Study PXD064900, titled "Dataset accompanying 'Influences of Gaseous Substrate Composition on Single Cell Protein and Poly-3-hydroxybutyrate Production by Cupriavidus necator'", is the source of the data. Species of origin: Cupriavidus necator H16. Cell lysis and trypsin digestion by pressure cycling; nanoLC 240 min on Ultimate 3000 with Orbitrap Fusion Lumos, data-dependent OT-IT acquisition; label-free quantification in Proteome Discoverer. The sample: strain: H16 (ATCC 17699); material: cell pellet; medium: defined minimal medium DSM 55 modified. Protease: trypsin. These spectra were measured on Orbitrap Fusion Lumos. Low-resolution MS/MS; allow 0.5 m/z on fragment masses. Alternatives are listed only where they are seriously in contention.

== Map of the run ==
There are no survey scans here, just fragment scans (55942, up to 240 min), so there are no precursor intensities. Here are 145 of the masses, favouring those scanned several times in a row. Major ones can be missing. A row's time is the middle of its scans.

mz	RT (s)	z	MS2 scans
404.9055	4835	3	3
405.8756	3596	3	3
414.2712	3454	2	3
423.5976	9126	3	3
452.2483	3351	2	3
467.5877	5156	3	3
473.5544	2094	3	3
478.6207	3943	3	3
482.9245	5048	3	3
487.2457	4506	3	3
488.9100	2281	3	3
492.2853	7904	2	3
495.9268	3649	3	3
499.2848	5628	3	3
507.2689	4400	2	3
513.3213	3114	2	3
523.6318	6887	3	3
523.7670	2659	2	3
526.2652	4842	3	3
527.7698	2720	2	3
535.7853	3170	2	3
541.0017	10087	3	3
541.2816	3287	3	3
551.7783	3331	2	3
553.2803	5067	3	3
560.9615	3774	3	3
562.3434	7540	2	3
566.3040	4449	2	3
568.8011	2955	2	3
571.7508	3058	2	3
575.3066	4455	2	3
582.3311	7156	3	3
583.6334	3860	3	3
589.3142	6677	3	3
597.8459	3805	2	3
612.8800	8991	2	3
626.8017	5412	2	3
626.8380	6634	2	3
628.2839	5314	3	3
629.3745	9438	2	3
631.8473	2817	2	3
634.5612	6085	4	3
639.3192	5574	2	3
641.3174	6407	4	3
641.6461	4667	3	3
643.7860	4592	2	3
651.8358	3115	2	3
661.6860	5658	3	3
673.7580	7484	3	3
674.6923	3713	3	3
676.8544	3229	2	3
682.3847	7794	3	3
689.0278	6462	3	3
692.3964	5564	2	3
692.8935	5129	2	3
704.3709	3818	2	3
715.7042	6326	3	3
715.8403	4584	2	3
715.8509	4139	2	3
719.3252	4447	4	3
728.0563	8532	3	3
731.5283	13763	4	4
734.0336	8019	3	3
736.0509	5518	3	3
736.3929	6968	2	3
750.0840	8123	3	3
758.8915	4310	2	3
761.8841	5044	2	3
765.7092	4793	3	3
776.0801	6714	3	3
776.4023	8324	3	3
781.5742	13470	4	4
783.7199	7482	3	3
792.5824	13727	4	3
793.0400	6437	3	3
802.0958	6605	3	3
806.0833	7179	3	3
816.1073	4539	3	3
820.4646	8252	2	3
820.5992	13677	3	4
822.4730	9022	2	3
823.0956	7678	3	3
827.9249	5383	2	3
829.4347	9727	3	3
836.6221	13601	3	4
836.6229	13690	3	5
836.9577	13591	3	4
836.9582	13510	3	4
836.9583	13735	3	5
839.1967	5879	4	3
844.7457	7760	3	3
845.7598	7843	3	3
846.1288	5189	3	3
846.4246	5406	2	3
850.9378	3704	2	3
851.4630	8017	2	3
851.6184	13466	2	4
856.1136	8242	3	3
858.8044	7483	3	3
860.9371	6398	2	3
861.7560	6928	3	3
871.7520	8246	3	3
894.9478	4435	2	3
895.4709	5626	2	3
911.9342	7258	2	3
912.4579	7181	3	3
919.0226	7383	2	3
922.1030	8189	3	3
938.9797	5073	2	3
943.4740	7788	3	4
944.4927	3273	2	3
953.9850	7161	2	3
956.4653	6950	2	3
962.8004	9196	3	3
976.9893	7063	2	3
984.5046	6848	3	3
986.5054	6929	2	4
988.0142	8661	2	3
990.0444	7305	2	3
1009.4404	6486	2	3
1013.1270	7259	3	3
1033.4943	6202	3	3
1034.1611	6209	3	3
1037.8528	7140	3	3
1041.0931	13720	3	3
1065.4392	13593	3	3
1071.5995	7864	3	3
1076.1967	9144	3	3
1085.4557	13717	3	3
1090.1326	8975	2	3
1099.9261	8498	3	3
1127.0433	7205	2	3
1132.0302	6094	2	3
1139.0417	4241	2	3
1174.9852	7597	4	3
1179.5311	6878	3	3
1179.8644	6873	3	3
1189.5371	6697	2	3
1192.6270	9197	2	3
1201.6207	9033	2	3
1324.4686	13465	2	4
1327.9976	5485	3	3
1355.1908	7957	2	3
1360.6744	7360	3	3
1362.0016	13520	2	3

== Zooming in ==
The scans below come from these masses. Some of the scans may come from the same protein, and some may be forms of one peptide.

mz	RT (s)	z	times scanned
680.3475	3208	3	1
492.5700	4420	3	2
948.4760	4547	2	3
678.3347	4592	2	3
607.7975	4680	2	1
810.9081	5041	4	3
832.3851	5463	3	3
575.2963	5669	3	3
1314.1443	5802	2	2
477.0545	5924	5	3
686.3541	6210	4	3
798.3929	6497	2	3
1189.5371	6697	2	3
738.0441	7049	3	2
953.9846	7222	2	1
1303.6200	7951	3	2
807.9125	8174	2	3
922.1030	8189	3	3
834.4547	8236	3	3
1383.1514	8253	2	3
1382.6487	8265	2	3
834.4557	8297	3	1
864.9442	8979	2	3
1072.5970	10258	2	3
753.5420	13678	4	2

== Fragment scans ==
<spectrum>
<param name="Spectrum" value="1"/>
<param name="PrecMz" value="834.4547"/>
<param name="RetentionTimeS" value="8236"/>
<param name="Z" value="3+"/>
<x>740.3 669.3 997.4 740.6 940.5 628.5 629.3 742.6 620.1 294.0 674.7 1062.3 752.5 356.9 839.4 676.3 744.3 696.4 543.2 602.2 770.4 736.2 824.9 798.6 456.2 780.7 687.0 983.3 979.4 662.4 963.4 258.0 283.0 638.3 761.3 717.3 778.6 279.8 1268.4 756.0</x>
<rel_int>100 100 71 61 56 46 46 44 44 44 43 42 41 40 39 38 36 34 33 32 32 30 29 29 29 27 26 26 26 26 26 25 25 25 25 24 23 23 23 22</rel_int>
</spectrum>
Peaks accounted for: 740.3 [y8]; 669.3 [y7]; 997.4 [y11]; 940.5 [y10]; 1062.3 [b10]; 839.4 [y9]; 696.4 [b13²⁺]; 770.4 [y16²⁺]; 736.2 [b7]; 979.4 [y11-H2O]; 963.4 [b9]; 258.0 [b3]; 283.0 [y3-H2O]
Ranked matches: {"AGEIDYSKVVTLDLGTVAPSLAGPK": 0.90}

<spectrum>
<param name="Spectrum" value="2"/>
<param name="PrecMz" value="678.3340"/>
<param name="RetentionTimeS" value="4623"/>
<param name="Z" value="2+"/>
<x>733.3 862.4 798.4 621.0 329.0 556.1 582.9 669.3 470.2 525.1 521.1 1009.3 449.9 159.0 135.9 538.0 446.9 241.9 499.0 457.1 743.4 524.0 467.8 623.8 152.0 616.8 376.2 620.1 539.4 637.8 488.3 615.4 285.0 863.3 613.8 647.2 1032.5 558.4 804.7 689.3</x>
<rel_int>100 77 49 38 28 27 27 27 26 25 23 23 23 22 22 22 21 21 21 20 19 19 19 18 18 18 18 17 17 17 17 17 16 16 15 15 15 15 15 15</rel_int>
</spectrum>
Peaks accounted for: 733.3 [y6]; 862.4 [y7]; 329.0 [b4-H2O]; 669.3 [prec-H2O²⁺]; 521.1 [y4]; 1009.3 [y8]; 159.0 [b2]; 241.9 [b3-H2O]; 376.2 [y3-NH3]; 863.3 [y7+i]
Ranked matches: {"GTTSFEIVQM(+15.99)AR": 0.99}

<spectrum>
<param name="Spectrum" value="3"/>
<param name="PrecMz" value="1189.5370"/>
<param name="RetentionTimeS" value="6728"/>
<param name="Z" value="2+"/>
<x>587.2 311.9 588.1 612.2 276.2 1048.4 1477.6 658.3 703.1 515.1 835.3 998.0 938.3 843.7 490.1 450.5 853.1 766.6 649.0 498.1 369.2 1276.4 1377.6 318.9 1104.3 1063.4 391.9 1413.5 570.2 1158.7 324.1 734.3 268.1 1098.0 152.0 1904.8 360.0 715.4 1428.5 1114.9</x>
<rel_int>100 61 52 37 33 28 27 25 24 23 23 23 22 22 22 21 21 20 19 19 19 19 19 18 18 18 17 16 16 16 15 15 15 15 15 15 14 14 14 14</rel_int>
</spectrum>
Peaks accounted for: 587.2 [y5]; 276.2 [y2]; 1477.6 [y13]; 938.3 [y8]; 490.1 [y4]; 1276.4 [b13-NH3]; 1104.3 [b11-NH3]; 570.2 [y5-NH3]; 734.3 [y6]; 268.1 [b3-H2O]; 1904.8 [y17-NH3]
Ranked matches: {"ATIGNM(+15.99)APEYGATM(+15.99)GFFPVDEK": 0.90}

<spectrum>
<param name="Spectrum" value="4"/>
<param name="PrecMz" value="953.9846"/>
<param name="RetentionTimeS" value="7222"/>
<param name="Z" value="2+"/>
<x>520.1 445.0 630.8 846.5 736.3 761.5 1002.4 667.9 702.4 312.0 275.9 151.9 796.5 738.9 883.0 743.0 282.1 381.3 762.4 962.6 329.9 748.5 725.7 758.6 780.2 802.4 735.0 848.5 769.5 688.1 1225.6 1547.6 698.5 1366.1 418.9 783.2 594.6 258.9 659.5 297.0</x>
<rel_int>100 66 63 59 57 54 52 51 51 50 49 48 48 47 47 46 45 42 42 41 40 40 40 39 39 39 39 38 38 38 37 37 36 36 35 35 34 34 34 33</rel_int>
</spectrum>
Peaks accounted for: 761.5 [y7]; 275.9 [b2]; 381.3 [y3]; 848.5 [y8]; 1225.6 [y11]; 783.2 [b7]
Ranked matches: {"M(+15.99)QSVGYTYISPLGIYAK": 0.90}

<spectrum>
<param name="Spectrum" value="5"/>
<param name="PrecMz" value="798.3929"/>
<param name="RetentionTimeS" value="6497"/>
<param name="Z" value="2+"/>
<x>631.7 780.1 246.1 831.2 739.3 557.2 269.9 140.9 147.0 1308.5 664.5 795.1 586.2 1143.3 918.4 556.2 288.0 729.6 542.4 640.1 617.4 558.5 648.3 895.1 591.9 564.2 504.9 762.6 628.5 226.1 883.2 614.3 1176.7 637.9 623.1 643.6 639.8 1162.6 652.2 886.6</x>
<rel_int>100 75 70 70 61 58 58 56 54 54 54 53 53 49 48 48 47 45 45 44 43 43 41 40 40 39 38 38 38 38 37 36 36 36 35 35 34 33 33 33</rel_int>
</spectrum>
Peaks accounted for: 246.1 [y2]; 831.2 [y7]; 269.9 [b3-H2O]; 140.9 [b2-H2O]; 147.0 [y1]; 1308.5 [y11]; 918.4 [y8]; 288.0 [b3]; 564.2 [b5]
Ranked matches: {"GTEFENSTLEEIVK": 0.99}

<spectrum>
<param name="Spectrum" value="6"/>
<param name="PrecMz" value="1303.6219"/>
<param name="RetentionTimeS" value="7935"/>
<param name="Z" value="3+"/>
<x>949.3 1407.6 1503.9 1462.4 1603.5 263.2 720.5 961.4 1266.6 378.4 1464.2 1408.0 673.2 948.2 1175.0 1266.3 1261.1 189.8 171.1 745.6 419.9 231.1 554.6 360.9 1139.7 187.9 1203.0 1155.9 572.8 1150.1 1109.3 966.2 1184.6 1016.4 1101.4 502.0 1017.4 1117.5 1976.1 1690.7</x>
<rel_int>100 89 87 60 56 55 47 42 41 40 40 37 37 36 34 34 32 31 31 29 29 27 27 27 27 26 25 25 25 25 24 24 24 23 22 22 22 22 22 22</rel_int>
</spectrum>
Peaks accounted for: 949.3 [y8]; 1407.6 [y26²⁺]; 1266.6 [y23²⁺]; 1175.0 [y21²⁺]; 171.1 [a2]; 745.6 [y12²⁺]; 231.1 [y4²⁺]; 187.9 [y3²⁺]; 1109.3 [b21²⁺]; 1016.4 [b19²⁺]; 1117.5 [y20²⁺]; 1690.7 [y14]
Ranked matches: {"VVEFNDYVQPNAALDAGDLDANSFQHQPYLDSQVK at M+1": 0.90}

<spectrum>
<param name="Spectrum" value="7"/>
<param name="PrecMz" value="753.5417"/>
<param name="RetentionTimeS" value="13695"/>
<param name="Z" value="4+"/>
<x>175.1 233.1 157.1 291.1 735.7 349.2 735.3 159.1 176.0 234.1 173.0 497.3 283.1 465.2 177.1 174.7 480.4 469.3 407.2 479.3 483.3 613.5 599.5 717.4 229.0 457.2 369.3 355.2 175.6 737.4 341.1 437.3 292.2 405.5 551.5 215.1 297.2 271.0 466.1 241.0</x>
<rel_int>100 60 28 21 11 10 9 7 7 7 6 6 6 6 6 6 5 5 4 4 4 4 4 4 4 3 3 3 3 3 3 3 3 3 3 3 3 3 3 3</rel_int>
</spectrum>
Peaks accounted for: -
Ranked matches: unknown

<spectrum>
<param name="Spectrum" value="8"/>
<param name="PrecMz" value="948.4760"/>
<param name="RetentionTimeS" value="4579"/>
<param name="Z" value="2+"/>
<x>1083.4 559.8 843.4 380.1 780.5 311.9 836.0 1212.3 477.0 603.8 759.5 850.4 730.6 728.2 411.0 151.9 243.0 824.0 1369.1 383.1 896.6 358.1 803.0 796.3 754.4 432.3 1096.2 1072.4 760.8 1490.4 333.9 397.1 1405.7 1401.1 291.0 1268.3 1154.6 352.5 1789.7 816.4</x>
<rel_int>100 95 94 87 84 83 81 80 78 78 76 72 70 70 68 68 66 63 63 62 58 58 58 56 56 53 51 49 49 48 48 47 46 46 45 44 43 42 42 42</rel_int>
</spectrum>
Peaks accounted for: 1083.4 [y10]; 358.1 [y3 or b5]; 1268.3 [y12]; 1154.6 [y11]
Ranked matches: {"AGAGTNGVNATPLDVAENPK": 0.60}

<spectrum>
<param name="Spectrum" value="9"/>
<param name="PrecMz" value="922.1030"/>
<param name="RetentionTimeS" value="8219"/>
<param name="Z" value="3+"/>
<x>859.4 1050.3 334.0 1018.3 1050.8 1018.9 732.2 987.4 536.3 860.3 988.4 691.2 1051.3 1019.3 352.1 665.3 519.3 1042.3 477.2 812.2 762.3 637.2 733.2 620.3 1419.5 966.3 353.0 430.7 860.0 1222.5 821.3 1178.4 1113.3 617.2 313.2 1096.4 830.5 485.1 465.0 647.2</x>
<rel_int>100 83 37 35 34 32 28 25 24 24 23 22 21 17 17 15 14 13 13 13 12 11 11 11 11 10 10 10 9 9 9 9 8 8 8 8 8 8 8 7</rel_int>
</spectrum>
Peaks accounted for: 859.4 [y9 or b8]; 1050.3 [y19²⁺]; 987.4 [y10]; 536.3 [b5]; 691.2 [y7]; 352.1 [b3]; 665.3 [b6]; 519.3 [y5]; 762.3 [y8 or b7]; 637.2 [a6]; 620.3 [y6]; 430.7 [y9²⁺ or b8²⁺]; 485.1 [y10-H2O²⁺]; 465.0 [b4]; 647.2 [b6-H2O]
Ranked matches: {"STYIAEPPFFQDFSM(+15.99)QPAATSASVR": 0.90}

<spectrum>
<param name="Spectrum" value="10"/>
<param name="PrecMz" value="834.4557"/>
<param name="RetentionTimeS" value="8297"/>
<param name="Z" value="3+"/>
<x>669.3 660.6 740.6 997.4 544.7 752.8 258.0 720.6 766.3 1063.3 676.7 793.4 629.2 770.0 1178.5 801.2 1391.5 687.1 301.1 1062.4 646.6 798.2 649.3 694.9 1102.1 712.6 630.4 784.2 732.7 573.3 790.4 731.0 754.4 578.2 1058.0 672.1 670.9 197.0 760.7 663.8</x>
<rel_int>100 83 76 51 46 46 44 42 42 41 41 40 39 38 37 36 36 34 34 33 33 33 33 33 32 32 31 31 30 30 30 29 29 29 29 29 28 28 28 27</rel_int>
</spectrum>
Same precursor as scan 1. Recurring here: scan 1's b3, b10, y7, y8, y11 and y16²⁺.
Peaks accounted for: 669.3 [y7]; 740.6 [y8]; 997.4 [y11]; 752.8 [b14²⁺]; 258.0 [b3]; 720.6 [y15²⁺]; 770.0 [y16²⁺]; 1178.5 [b24²⁺]; 1391.5 [b13]; 301.1 [y3]; 1062.4 [b10]; 649.3 [b6]; 1058.0 [y21-NH3²⁺]; 760.7 [y16-H2O²⁺]
Ranked matches: {"AGEIDYSKVVTLDLGTVAPSLAGPK": 0.90}

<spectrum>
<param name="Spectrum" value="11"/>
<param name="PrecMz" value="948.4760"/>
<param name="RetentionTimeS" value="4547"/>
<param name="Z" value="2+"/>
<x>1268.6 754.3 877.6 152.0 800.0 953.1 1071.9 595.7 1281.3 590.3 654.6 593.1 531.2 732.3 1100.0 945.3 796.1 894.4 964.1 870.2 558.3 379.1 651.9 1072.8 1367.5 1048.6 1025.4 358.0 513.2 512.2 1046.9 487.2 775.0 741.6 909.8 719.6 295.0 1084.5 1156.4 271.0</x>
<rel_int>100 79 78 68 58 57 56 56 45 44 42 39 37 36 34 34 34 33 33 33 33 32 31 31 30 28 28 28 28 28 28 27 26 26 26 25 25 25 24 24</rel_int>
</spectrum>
Peaks accounted for: 1268.6 [y12]; 558.3 [y5]; 1367.5 [y13]; 358.0 [b5 or y3]; 512.2 [b7-NH3]; 487.2 [y4]
Ranked matches: {"AGAGTNGVNATPLDVAENPK": 0.90}

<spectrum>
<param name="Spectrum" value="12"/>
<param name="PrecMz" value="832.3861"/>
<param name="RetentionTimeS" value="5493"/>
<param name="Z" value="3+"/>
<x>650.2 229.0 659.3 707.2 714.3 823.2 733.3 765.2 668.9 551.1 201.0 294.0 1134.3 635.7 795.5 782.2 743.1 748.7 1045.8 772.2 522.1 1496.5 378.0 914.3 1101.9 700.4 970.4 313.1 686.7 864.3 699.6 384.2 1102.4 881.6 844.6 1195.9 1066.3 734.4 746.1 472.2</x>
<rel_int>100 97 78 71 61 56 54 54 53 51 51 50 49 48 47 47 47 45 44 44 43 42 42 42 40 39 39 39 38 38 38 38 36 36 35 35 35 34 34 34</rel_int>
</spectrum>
Peaks accounted for: 229.0 [b2]; 714.3 [y6]; 551.1 [y5]; 201.0 [a2]; 294.0 [y2]; 1134.3 [y21²⁺]; 914.3 [y8]; 1101.9 [b21²⁺]; 970.4 [y17²⁺]; 844.6 [y15²⁺]; 1066.3 [b20²⁺]
Ranked matches: {"VEGGITLHQPTGDEM(+15.99)SIYDAAM(+15.99)K": 0.90}

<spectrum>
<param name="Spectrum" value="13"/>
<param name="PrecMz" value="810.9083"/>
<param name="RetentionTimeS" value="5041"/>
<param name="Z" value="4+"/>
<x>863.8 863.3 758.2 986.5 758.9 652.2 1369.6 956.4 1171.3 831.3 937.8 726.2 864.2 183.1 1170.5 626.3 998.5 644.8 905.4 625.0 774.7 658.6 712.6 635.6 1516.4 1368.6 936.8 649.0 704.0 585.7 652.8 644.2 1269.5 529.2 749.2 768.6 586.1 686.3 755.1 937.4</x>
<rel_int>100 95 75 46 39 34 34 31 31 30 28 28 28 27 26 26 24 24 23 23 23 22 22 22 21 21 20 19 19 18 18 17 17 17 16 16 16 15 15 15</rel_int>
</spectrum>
Peaks accounted for: 863.3 [y16²⁺ or b16²⁺]; 758.2 [b14²⁺ or y14²⁺]; 986.5 [y18²⁺]; 652.2 [y12²⁺ or y18-H2O³⁺]; 956.4 [b9]; 1170.5 [b11]; 626.3 [b5]; 625.0 [y17³⁺]; 635.6 [b12²⁺]; 1368.6 [b13]; 936.8 [y17²⁺]; 585.7 [b11²⁺]; 1269.5 [b12]
Ranked matches: {"IRQEVSAGDVDVVM(+15.99)PIPDSSRPAAM(+15.99)QVANR": 0.90}

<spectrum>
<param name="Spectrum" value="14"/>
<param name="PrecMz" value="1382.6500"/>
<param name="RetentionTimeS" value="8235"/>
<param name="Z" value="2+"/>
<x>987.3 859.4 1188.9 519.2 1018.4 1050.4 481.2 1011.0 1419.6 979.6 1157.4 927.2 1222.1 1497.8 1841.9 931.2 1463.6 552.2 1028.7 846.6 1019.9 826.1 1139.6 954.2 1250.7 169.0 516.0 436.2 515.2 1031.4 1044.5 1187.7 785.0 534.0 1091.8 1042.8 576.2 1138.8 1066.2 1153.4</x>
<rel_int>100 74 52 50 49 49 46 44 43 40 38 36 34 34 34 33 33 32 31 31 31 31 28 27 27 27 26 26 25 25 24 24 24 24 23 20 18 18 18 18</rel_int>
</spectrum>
The same neutral mass as scan 9, at another charge and at about the same time. Shared peaks include scan 9's y5, y10 and y19²⁺.
Peaks accounted for: 987.3 [y10]; 859.4 [y9 or b8]; 519.2 [y5]; 1050.4 [y19²⁺]; 1153.4 [b10]
Ranked matches: {"STYIAEPPFFQDFSM(+15.99)QPAATSASVR": 0.90}

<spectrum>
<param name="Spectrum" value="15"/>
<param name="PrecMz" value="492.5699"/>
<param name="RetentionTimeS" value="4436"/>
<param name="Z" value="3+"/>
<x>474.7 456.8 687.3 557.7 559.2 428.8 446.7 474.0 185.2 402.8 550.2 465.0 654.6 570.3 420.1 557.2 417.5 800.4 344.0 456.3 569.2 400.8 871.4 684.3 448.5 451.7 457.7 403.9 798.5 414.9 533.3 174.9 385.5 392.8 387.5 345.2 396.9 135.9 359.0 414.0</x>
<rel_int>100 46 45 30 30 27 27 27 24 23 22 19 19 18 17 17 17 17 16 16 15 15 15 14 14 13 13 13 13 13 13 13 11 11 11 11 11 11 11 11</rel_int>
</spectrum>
Peaks accounted for: 687.3 [y5]; 557.7 [y9²⁺]; 550.2 [y4]; 800.4 [y6]; 400.8 [y6²⁺]; 174.9 [y1]
Ranked matches: {"M(+15.99)GASPSELHFEVR": 0.99}

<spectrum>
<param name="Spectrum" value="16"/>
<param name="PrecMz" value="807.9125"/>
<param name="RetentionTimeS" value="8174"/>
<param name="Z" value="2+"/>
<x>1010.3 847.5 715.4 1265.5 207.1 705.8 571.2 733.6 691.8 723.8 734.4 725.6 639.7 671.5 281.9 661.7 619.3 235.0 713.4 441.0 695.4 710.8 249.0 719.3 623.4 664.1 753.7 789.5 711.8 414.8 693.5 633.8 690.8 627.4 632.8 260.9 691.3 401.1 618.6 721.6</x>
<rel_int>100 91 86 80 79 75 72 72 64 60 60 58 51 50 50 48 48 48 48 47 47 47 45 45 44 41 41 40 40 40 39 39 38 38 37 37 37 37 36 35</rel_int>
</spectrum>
Peaks accounted for: 1010.3 [y8]; 847.5 [y7]; 1265.5 [y11]; 207.1 [a2]; 571.2 [y5]; 235.0 [b2]; 690.8 [y12²⁺]
Ranked matches: {"SFDPSAYLYPVSLR": 0.90}

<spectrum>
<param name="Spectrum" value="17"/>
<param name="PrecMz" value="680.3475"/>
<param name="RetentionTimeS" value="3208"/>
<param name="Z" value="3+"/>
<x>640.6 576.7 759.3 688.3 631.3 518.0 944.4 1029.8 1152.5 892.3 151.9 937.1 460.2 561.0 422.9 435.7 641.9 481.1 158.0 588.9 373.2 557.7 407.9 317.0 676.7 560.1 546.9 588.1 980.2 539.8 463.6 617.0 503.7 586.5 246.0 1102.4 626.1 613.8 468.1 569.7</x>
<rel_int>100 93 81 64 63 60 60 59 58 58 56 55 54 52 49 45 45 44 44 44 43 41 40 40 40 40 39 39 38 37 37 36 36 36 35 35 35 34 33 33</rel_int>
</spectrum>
Peaks accounted for: 576.7 [b14²⁺]; 759.3 [y7]; 688.3 [y6]; 944.4 [y9]; 1152.5 [b14]; 892.3 [y20²⁺]; 373.2 [y3]; 676.7 [b16²⁺]; 1102.4 [y11]
Ranked matches: {"VRPPGGASGSASAGQAVTDTPR": 0.90}

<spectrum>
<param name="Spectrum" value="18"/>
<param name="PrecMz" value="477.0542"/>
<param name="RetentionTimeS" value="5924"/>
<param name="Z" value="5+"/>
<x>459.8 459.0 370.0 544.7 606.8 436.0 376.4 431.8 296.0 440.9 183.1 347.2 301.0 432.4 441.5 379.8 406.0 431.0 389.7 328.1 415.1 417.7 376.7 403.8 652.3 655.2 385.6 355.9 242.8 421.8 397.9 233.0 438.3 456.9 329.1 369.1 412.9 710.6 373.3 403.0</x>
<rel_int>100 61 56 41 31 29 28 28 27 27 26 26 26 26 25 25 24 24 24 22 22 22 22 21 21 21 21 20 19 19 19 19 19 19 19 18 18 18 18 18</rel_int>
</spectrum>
Peaks accounted for: 544.7 [y10²⁺]; 347.2 [y3]; 376.7 [b6²⁺]; 652.3 [y6]; 655.2 [b5]; 242.8 [y4²⁺]; 710.6 [y13²⁺]
Ranked matches: {"M(+15.99)EHKLPPLPYAHDALAPHISK": 0.45}

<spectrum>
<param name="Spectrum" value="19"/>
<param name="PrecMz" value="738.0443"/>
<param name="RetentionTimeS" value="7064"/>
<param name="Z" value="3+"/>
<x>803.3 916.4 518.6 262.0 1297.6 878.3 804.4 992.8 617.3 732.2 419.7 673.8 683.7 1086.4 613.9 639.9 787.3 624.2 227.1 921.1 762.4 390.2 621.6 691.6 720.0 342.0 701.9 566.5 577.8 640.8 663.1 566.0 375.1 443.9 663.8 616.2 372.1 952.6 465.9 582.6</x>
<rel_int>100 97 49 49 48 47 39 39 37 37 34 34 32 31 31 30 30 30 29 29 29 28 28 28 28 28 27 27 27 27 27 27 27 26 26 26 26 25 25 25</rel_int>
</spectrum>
Peaks accounted for: 803.3 [y7]; 916.4 [y8]; 262.0 [b2]; 1297.6 [y12]; 804.4 [y7+i]; 617.3 [y5]; 1086.4 [y10]; 639.9 [b12-H2O²⁺]; 787.3 [b7]; 375.1 [b3]; 372.1 [y3-NH3]
Ranked matches: {"NM(+15.99)IGAFHQPNAVIADIDTLR": 0.90}

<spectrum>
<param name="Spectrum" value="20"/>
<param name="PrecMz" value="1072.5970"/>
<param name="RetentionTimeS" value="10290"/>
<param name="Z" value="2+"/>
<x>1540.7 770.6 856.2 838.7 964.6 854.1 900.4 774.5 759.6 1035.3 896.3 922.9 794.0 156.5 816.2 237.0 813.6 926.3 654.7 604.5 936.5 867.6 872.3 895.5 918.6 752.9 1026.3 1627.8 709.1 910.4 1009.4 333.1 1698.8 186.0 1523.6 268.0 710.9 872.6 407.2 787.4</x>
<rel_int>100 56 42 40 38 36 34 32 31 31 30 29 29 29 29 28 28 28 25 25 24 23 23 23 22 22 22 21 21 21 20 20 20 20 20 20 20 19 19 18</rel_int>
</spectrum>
Peaks accounted for: 1540.7 [y15]; 964.6 [y9]; 1035.3 [y10]; 604.5 [b6]; 1627.8 [y16]; 333.1 [b3]; 1698.8 [y17]; 186.0 [b2]
Ranked matches: {"ANFLASPPLVVAYAIAGNVTR": 0.85}

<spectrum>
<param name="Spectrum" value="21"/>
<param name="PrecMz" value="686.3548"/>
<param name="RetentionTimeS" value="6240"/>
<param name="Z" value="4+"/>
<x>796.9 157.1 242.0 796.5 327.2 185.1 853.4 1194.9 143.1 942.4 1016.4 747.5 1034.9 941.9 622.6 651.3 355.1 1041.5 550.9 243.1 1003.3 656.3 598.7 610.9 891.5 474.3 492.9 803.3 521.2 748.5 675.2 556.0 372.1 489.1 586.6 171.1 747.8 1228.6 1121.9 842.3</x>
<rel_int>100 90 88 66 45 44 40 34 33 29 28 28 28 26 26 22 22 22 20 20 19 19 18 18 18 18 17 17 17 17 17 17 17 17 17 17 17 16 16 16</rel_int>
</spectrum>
Peaks accounted for: 796.9 [y24³⁺]; 157.1 [a2]; 242.0 [b3]; 327.2 [a4]; 185.1 [b2]; 853.4 [y26³⁺]; 1194.9 [y24²⁺]; 942.4 [y19²⁺]; 1034.9 [y21²⁺ or b21²⁺]; 355.1 [b4 or y4-NH3]; 1003.3 [y10]; 656.3 [b7-H2O]; 891.5 [y18²⁺]; 803.3 [y8]; 675.2 [y7]; 372.1 [y4]; 747.8 [y23³⁺]; 1228.6 [y13]; 842.3 [b9-H2O or b17²⁺]
Ranked matches: {"ALGIFGDSVTTDHISPAGSIKDTSPAGK": 0.90}

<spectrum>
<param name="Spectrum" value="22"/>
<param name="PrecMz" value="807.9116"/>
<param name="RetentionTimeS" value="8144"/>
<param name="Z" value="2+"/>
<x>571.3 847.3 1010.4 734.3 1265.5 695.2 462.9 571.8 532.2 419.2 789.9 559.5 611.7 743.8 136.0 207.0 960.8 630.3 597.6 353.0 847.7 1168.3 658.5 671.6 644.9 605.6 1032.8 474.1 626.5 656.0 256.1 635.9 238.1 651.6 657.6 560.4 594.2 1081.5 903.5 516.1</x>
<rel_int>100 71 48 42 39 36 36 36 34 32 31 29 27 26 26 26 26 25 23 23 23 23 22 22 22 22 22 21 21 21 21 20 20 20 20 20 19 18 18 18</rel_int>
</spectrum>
Same precursor as scan 16. Recurring here: that scan's y5, y7, y8 and y11.
Peaks accounted for: 571.3 [y5]; 847.3 [y7]; 1010.4 [y8]; 734.3 [y6]; 1265.5 [y11]; 136.0 [imm(Y)]; 207.0 [a2]; 474.1 [y4]; 1081.5 [y9]; 516.1 [b5-H2O]
Ranked matches: {"SFDPSAYLYPVSLR": 0.99}

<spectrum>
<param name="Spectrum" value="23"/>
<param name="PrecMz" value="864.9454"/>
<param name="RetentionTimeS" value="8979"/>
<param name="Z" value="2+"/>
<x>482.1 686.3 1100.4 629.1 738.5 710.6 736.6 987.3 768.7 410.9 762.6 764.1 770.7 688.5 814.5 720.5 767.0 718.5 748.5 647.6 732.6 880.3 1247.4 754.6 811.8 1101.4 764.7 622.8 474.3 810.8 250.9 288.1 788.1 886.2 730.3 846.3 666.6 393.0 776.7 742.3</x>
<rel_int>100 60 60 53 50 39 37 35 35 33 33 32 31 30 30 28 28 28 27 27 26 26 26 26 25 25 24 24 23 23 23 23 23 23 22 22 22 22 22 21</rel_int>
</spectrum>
Peaks accounted for: 482.1 [b5]; 686.3 [y6]; 1100.4 [y10]; 629.1 [b6]; 987.3 [y9]; 410.9 [b4]; 1247.4 [y11]; 1101.4 [y10+i]; 474.3 [y4]; 288.1 [y2]; 886.2 [y8]; 393.0 [b4-H2O]; 742.3 [b7]
Ranked matches: {"(-17.03)-QLGEAFITTVPDADLR": 0.99}

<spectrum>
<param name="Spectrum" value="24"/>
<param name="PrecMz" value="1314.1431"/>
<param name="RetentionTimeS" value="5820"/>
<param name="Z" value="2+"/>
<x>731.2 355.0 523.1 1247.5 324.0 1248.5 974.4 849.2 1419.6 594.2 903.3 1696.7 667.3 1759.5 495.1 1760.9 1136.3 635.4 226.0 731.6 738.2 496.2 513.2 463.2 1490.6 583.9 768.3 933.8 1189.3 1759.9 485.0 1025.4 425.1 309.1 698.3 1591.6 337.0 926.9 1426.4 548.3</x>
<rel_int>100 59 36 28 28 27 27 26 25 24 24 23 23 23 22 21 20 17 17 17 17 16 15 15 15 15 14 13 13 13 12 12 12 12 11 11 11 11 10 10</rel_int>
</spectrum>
Peaks accounted for: -
Ranked matches: unassigned

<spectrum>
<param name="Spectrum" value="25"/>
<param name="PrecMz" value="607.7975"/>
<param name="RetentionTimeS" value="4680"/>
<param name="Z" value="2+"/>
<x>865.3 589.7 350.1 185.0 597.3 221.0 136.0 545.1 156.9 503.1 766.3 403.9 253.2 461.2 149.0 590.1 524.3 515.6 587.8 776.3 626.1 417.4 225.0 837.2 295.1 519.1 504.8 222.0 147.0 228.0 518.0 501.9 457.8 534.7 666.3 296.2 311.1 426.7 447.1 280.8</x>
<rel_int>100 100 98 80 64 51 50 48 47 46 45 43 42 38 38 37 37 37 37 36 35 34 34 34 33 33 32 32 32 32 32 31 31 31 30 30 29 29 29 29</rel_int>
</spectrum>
Peaks accounted for: 865.3 [b8]; 350.1 [y3]; 136.0 [imm(Y)]; 766.3 [b7]; 253.2 [y2]; 426.7 [y8²⁺]
Ranked matches: {"AQYKGAM(+15.99)VPSF": 0.90}

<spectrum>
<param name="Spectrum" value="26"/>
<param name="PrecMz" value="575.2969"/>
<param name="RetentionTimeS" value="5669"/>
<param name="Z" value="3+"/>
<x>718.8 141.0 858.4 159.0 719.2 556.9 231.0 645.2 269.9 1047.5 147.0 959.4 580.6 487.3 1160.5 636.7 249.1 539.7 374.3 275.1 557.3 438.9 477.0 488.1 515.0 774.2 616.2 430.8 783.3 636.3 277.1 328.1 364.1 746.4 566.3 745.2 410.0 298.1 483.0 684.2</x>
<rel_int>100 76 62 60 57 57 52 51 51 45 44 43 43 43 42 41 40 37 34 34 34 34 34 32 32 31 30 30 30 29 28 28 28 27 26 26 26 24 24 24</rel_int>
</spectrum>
Relative to scan 5, this peptide measures about 128.10 Da heavier. The peaks in common include that scan's y1. Moved by the same mass: that scan's y2 to 374.3 (y3 here), y7 to 959.4 (y8 here).
Peaks accounted for: 718.8 [y12²⁺]; 141.0 [b2-H2O]; 858.4 [y7]; 159.0 [b2]; 645.2 [y11²⁺]; 147.0 [y1]; 959.4 [y8]; 580.6 [y10²⁺]; 487.3 [y4]; 1160.5 [y10]; 374.3 [y3]; 275.1 [y2]; 616.2 [y5]; 430.8 [y11³⁺]; 783.3 [y13²⁺]; 636.3 [y11-H2O²⁺]; 745.2 [y6]
Ranked matches: {"GTEFENSTLEEIVKK": 0.99}

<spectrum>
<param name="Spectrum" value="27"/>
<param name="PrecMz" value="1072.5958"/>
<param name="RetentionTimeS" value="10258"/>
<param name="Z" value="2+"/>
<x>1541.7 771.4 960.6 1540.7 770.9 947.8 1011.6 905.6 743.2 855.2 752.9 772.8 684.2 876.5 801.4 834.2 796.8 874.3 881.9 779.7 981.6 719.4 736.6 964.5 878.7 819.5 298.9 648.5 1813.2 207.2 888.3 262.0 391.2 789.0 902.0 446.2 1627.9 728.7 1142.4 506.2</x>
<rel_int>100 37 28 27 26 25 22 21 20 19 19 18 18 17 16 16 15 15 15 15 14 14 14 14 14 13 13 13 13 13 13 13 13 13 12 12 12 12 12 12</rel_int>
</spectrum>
Same precursor as scan 20. Recurring here: scan 20's y9, y15 and y16.
Peaks accounted for: 771.4 [y15²⁺]; 1540.7 [y15]; 684.2 [b7-NH3]; 801.4 [y8]; 964.5 [y9]; 446.2 [b4]; 1627.9 [y16]
Ranked matches: {"ANFLASPPLVVAYAIAGNVTR": 0.60}

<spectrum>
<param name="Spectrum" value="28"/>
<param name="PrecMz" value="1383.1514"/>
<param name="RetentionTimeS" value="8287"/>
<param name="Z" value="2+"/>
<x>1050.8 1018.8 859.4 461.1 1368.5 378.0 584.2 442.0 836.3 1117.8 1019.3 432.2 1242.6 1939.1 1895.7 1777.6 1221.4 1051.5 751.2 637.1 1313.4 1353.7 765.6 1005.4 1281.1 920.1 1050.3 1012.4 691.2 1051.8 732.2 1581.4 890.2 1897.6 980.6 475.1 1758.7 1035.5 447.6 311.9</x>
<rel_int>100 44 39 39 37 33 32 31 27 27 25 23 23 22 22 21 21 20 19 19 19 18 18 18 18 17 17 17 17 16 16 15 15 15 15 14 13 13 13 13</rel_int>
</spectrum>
Peaks accounted for: 1050.8 [y19²⁺]; 859.4 [y9]; 1368.5 [y13]; 432.2 [y4]; 1777.6 [b15]; 1221.4 [y12]; 691.2 [y7]; 1758.7 [y16]
Ranked matches: {"STYIAEPPFFQDFSM(+15.99)QPAATSASVR at M+1": 0.90}

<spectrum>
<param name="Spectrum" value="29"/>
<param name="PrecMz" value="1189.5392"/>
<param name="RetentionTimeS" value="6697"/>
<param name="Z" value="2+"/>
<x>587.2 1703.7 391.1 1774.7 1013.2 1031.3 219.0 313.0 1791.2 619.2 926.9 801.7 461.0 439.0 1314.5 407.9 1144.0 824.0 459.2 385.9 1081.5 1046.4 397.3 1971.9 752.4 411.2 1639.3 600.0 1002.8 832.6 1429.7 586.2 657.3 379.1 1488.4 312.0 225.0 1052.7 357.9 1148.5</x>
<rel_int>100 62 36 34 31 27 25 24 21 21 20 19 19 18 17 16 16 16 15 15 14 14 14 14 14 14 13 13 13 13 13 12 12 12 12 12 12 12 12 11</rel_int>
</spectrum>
Peaks accounted for: 587.2 [y5]; 1703.7 [y15]; 391.1 [y3]; 1774.7 [y16]; 439.0 [b5-H2O]; 1314.5 [y12]; 1046.4 [b10-H2O]; 586.2 [b6-H2O]; 657.3 [b7-H2O]
Ranked matches: {"ATIGNM(+15.99)APEYGATM(+15.99)GFFPVDEK": 0.60}

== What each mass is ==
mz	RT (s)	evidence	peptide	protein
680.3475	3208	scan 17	VRPPGGASGSASAGQAVTDTPR	LysM peptidoglycan-binding domain-containing protein (Q0KCG0)
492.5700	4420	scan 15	M(+15.99)GASPSELHFEVR	LysM peptidoglycan-binding domain-containing protein (Q0KCG0)
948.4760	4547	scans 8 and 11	AGAGTNGVNATPLDVAENPK	Lipoprotein (A0AAE5ZF06)
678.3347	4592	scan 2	GTTSFEIVQM(+15.99)AR	purF
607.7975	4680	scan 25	AQYKGAM(+15.99)VPSF	Lipoprotein (A0AAE5ZF06)
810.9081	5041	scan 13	IRQEVSAGDVDVVM(+15.99)PIPDSSRPAAM(+15.99)QVANR	purF
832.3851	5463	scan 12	VEGGITLHQPTGDEM(+15.99)SIYDAAM(+15.99)K	acnA
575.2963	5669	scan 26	GTEFENSTLEEIVKK	sodA
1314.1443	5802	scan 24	not assigned	-
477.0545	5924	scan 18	M(+15.99)EHKLPPLPYAHDALAPHISK (only a guess)	sodA, if the peptide is right
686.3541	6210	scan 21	ALGIFGDSVTTDHISPAGSIKDTSPAGK	acnA
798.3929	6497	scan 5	GTEFENSTLEEIVK	sodA
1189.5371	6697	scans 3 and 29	ATIGNM(+15.99)APEYGATM(+15.99)GFFPVDEK	acnA
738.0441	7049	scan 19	NM(+15.99)IGAFHQPNAVIADIDTLR	aroB
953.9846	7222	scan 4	M(+15.99)QSVGYTYISPLGIYAK	Lipoprotein (A0AAE5ZF06)
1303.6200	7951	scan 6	VVEFNDYVQPNAALDAGDLDANSFQHQPYLDSQVK at M+1	Lipoprotein (A0AAE5ZF06)
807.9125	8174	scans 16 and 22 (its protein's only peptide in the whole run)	SFDPSAYLYPVSLR	vacJ (rests on one peptide)
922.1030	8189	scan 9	STYIAEPPFFQDFSM(+15.99)QPAATSASVR	acnA
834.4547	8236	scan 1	AGEIDYSKVVTLDLGTVAPSLAGPK	acnA
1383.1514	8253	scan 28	STYIAEPPFFQDFSM(+15.99)QPAATSASVR at M+1	acnA
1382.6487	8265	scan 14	STYIAEPPFFQDFSM(+15.99)QPAATSASVR	acnA
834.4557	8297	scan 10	AGEIDYSKVVTLDLGTVAPSLAGPK	acnA
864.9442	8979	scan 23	(-17.03)-QLGEAFITTVPDADLR	aroB
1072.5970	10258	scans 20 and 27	ANFLASPPLVVAYAIAGNVTR	acnA
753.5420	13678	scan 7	not assigned	-

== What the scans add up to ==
- Scans 1, 3, 9, 10, 12, 14, 20, 21 and 28: 6 peptides of Aconitate hydratase (acnA, Q0K8F1). These scans cover residues 298-319, 352-376, 547-567, 638-662, 666-693 and 742-764 of its 901 residues. Scans 27 and 29 may belong here too.
- Scans 2 and 13: 2 peptides of Amidophosphoribosyltransferase (purF, Q0K8I2). These scans cover residues 287-316 and 373-384 of its 509 residues.
- Scans 4, 6, 11 and 25: 4 peptides of Lipoprotein (E6A55_10890, A0AAE5ZF06). These scans cover residues 61-95, 101-117, 157-176 and 260-270 of its 270 residues. Scan 8 may belong here too.
- Scans 5 and 26: 2 peptides of Superoxide dismutase (sodA, Q0KE13). These scans cover residues 45-59 of its 193 residues. Scan 18 may belong here too.
- Scans 15 and 17: 2 peptides of LysM peptidoglycan-binding domain-containing protein (H16_A1170, Q0KCG0). These scans cover residues 85-106 and 208-220 of its 236 residues.
- Scans 19 and 23: 2 peptides of 3-dehydroquinate synthase (aroB, Q0K669). These scans cover residues 152-171 and 336-351 of its 368 residues.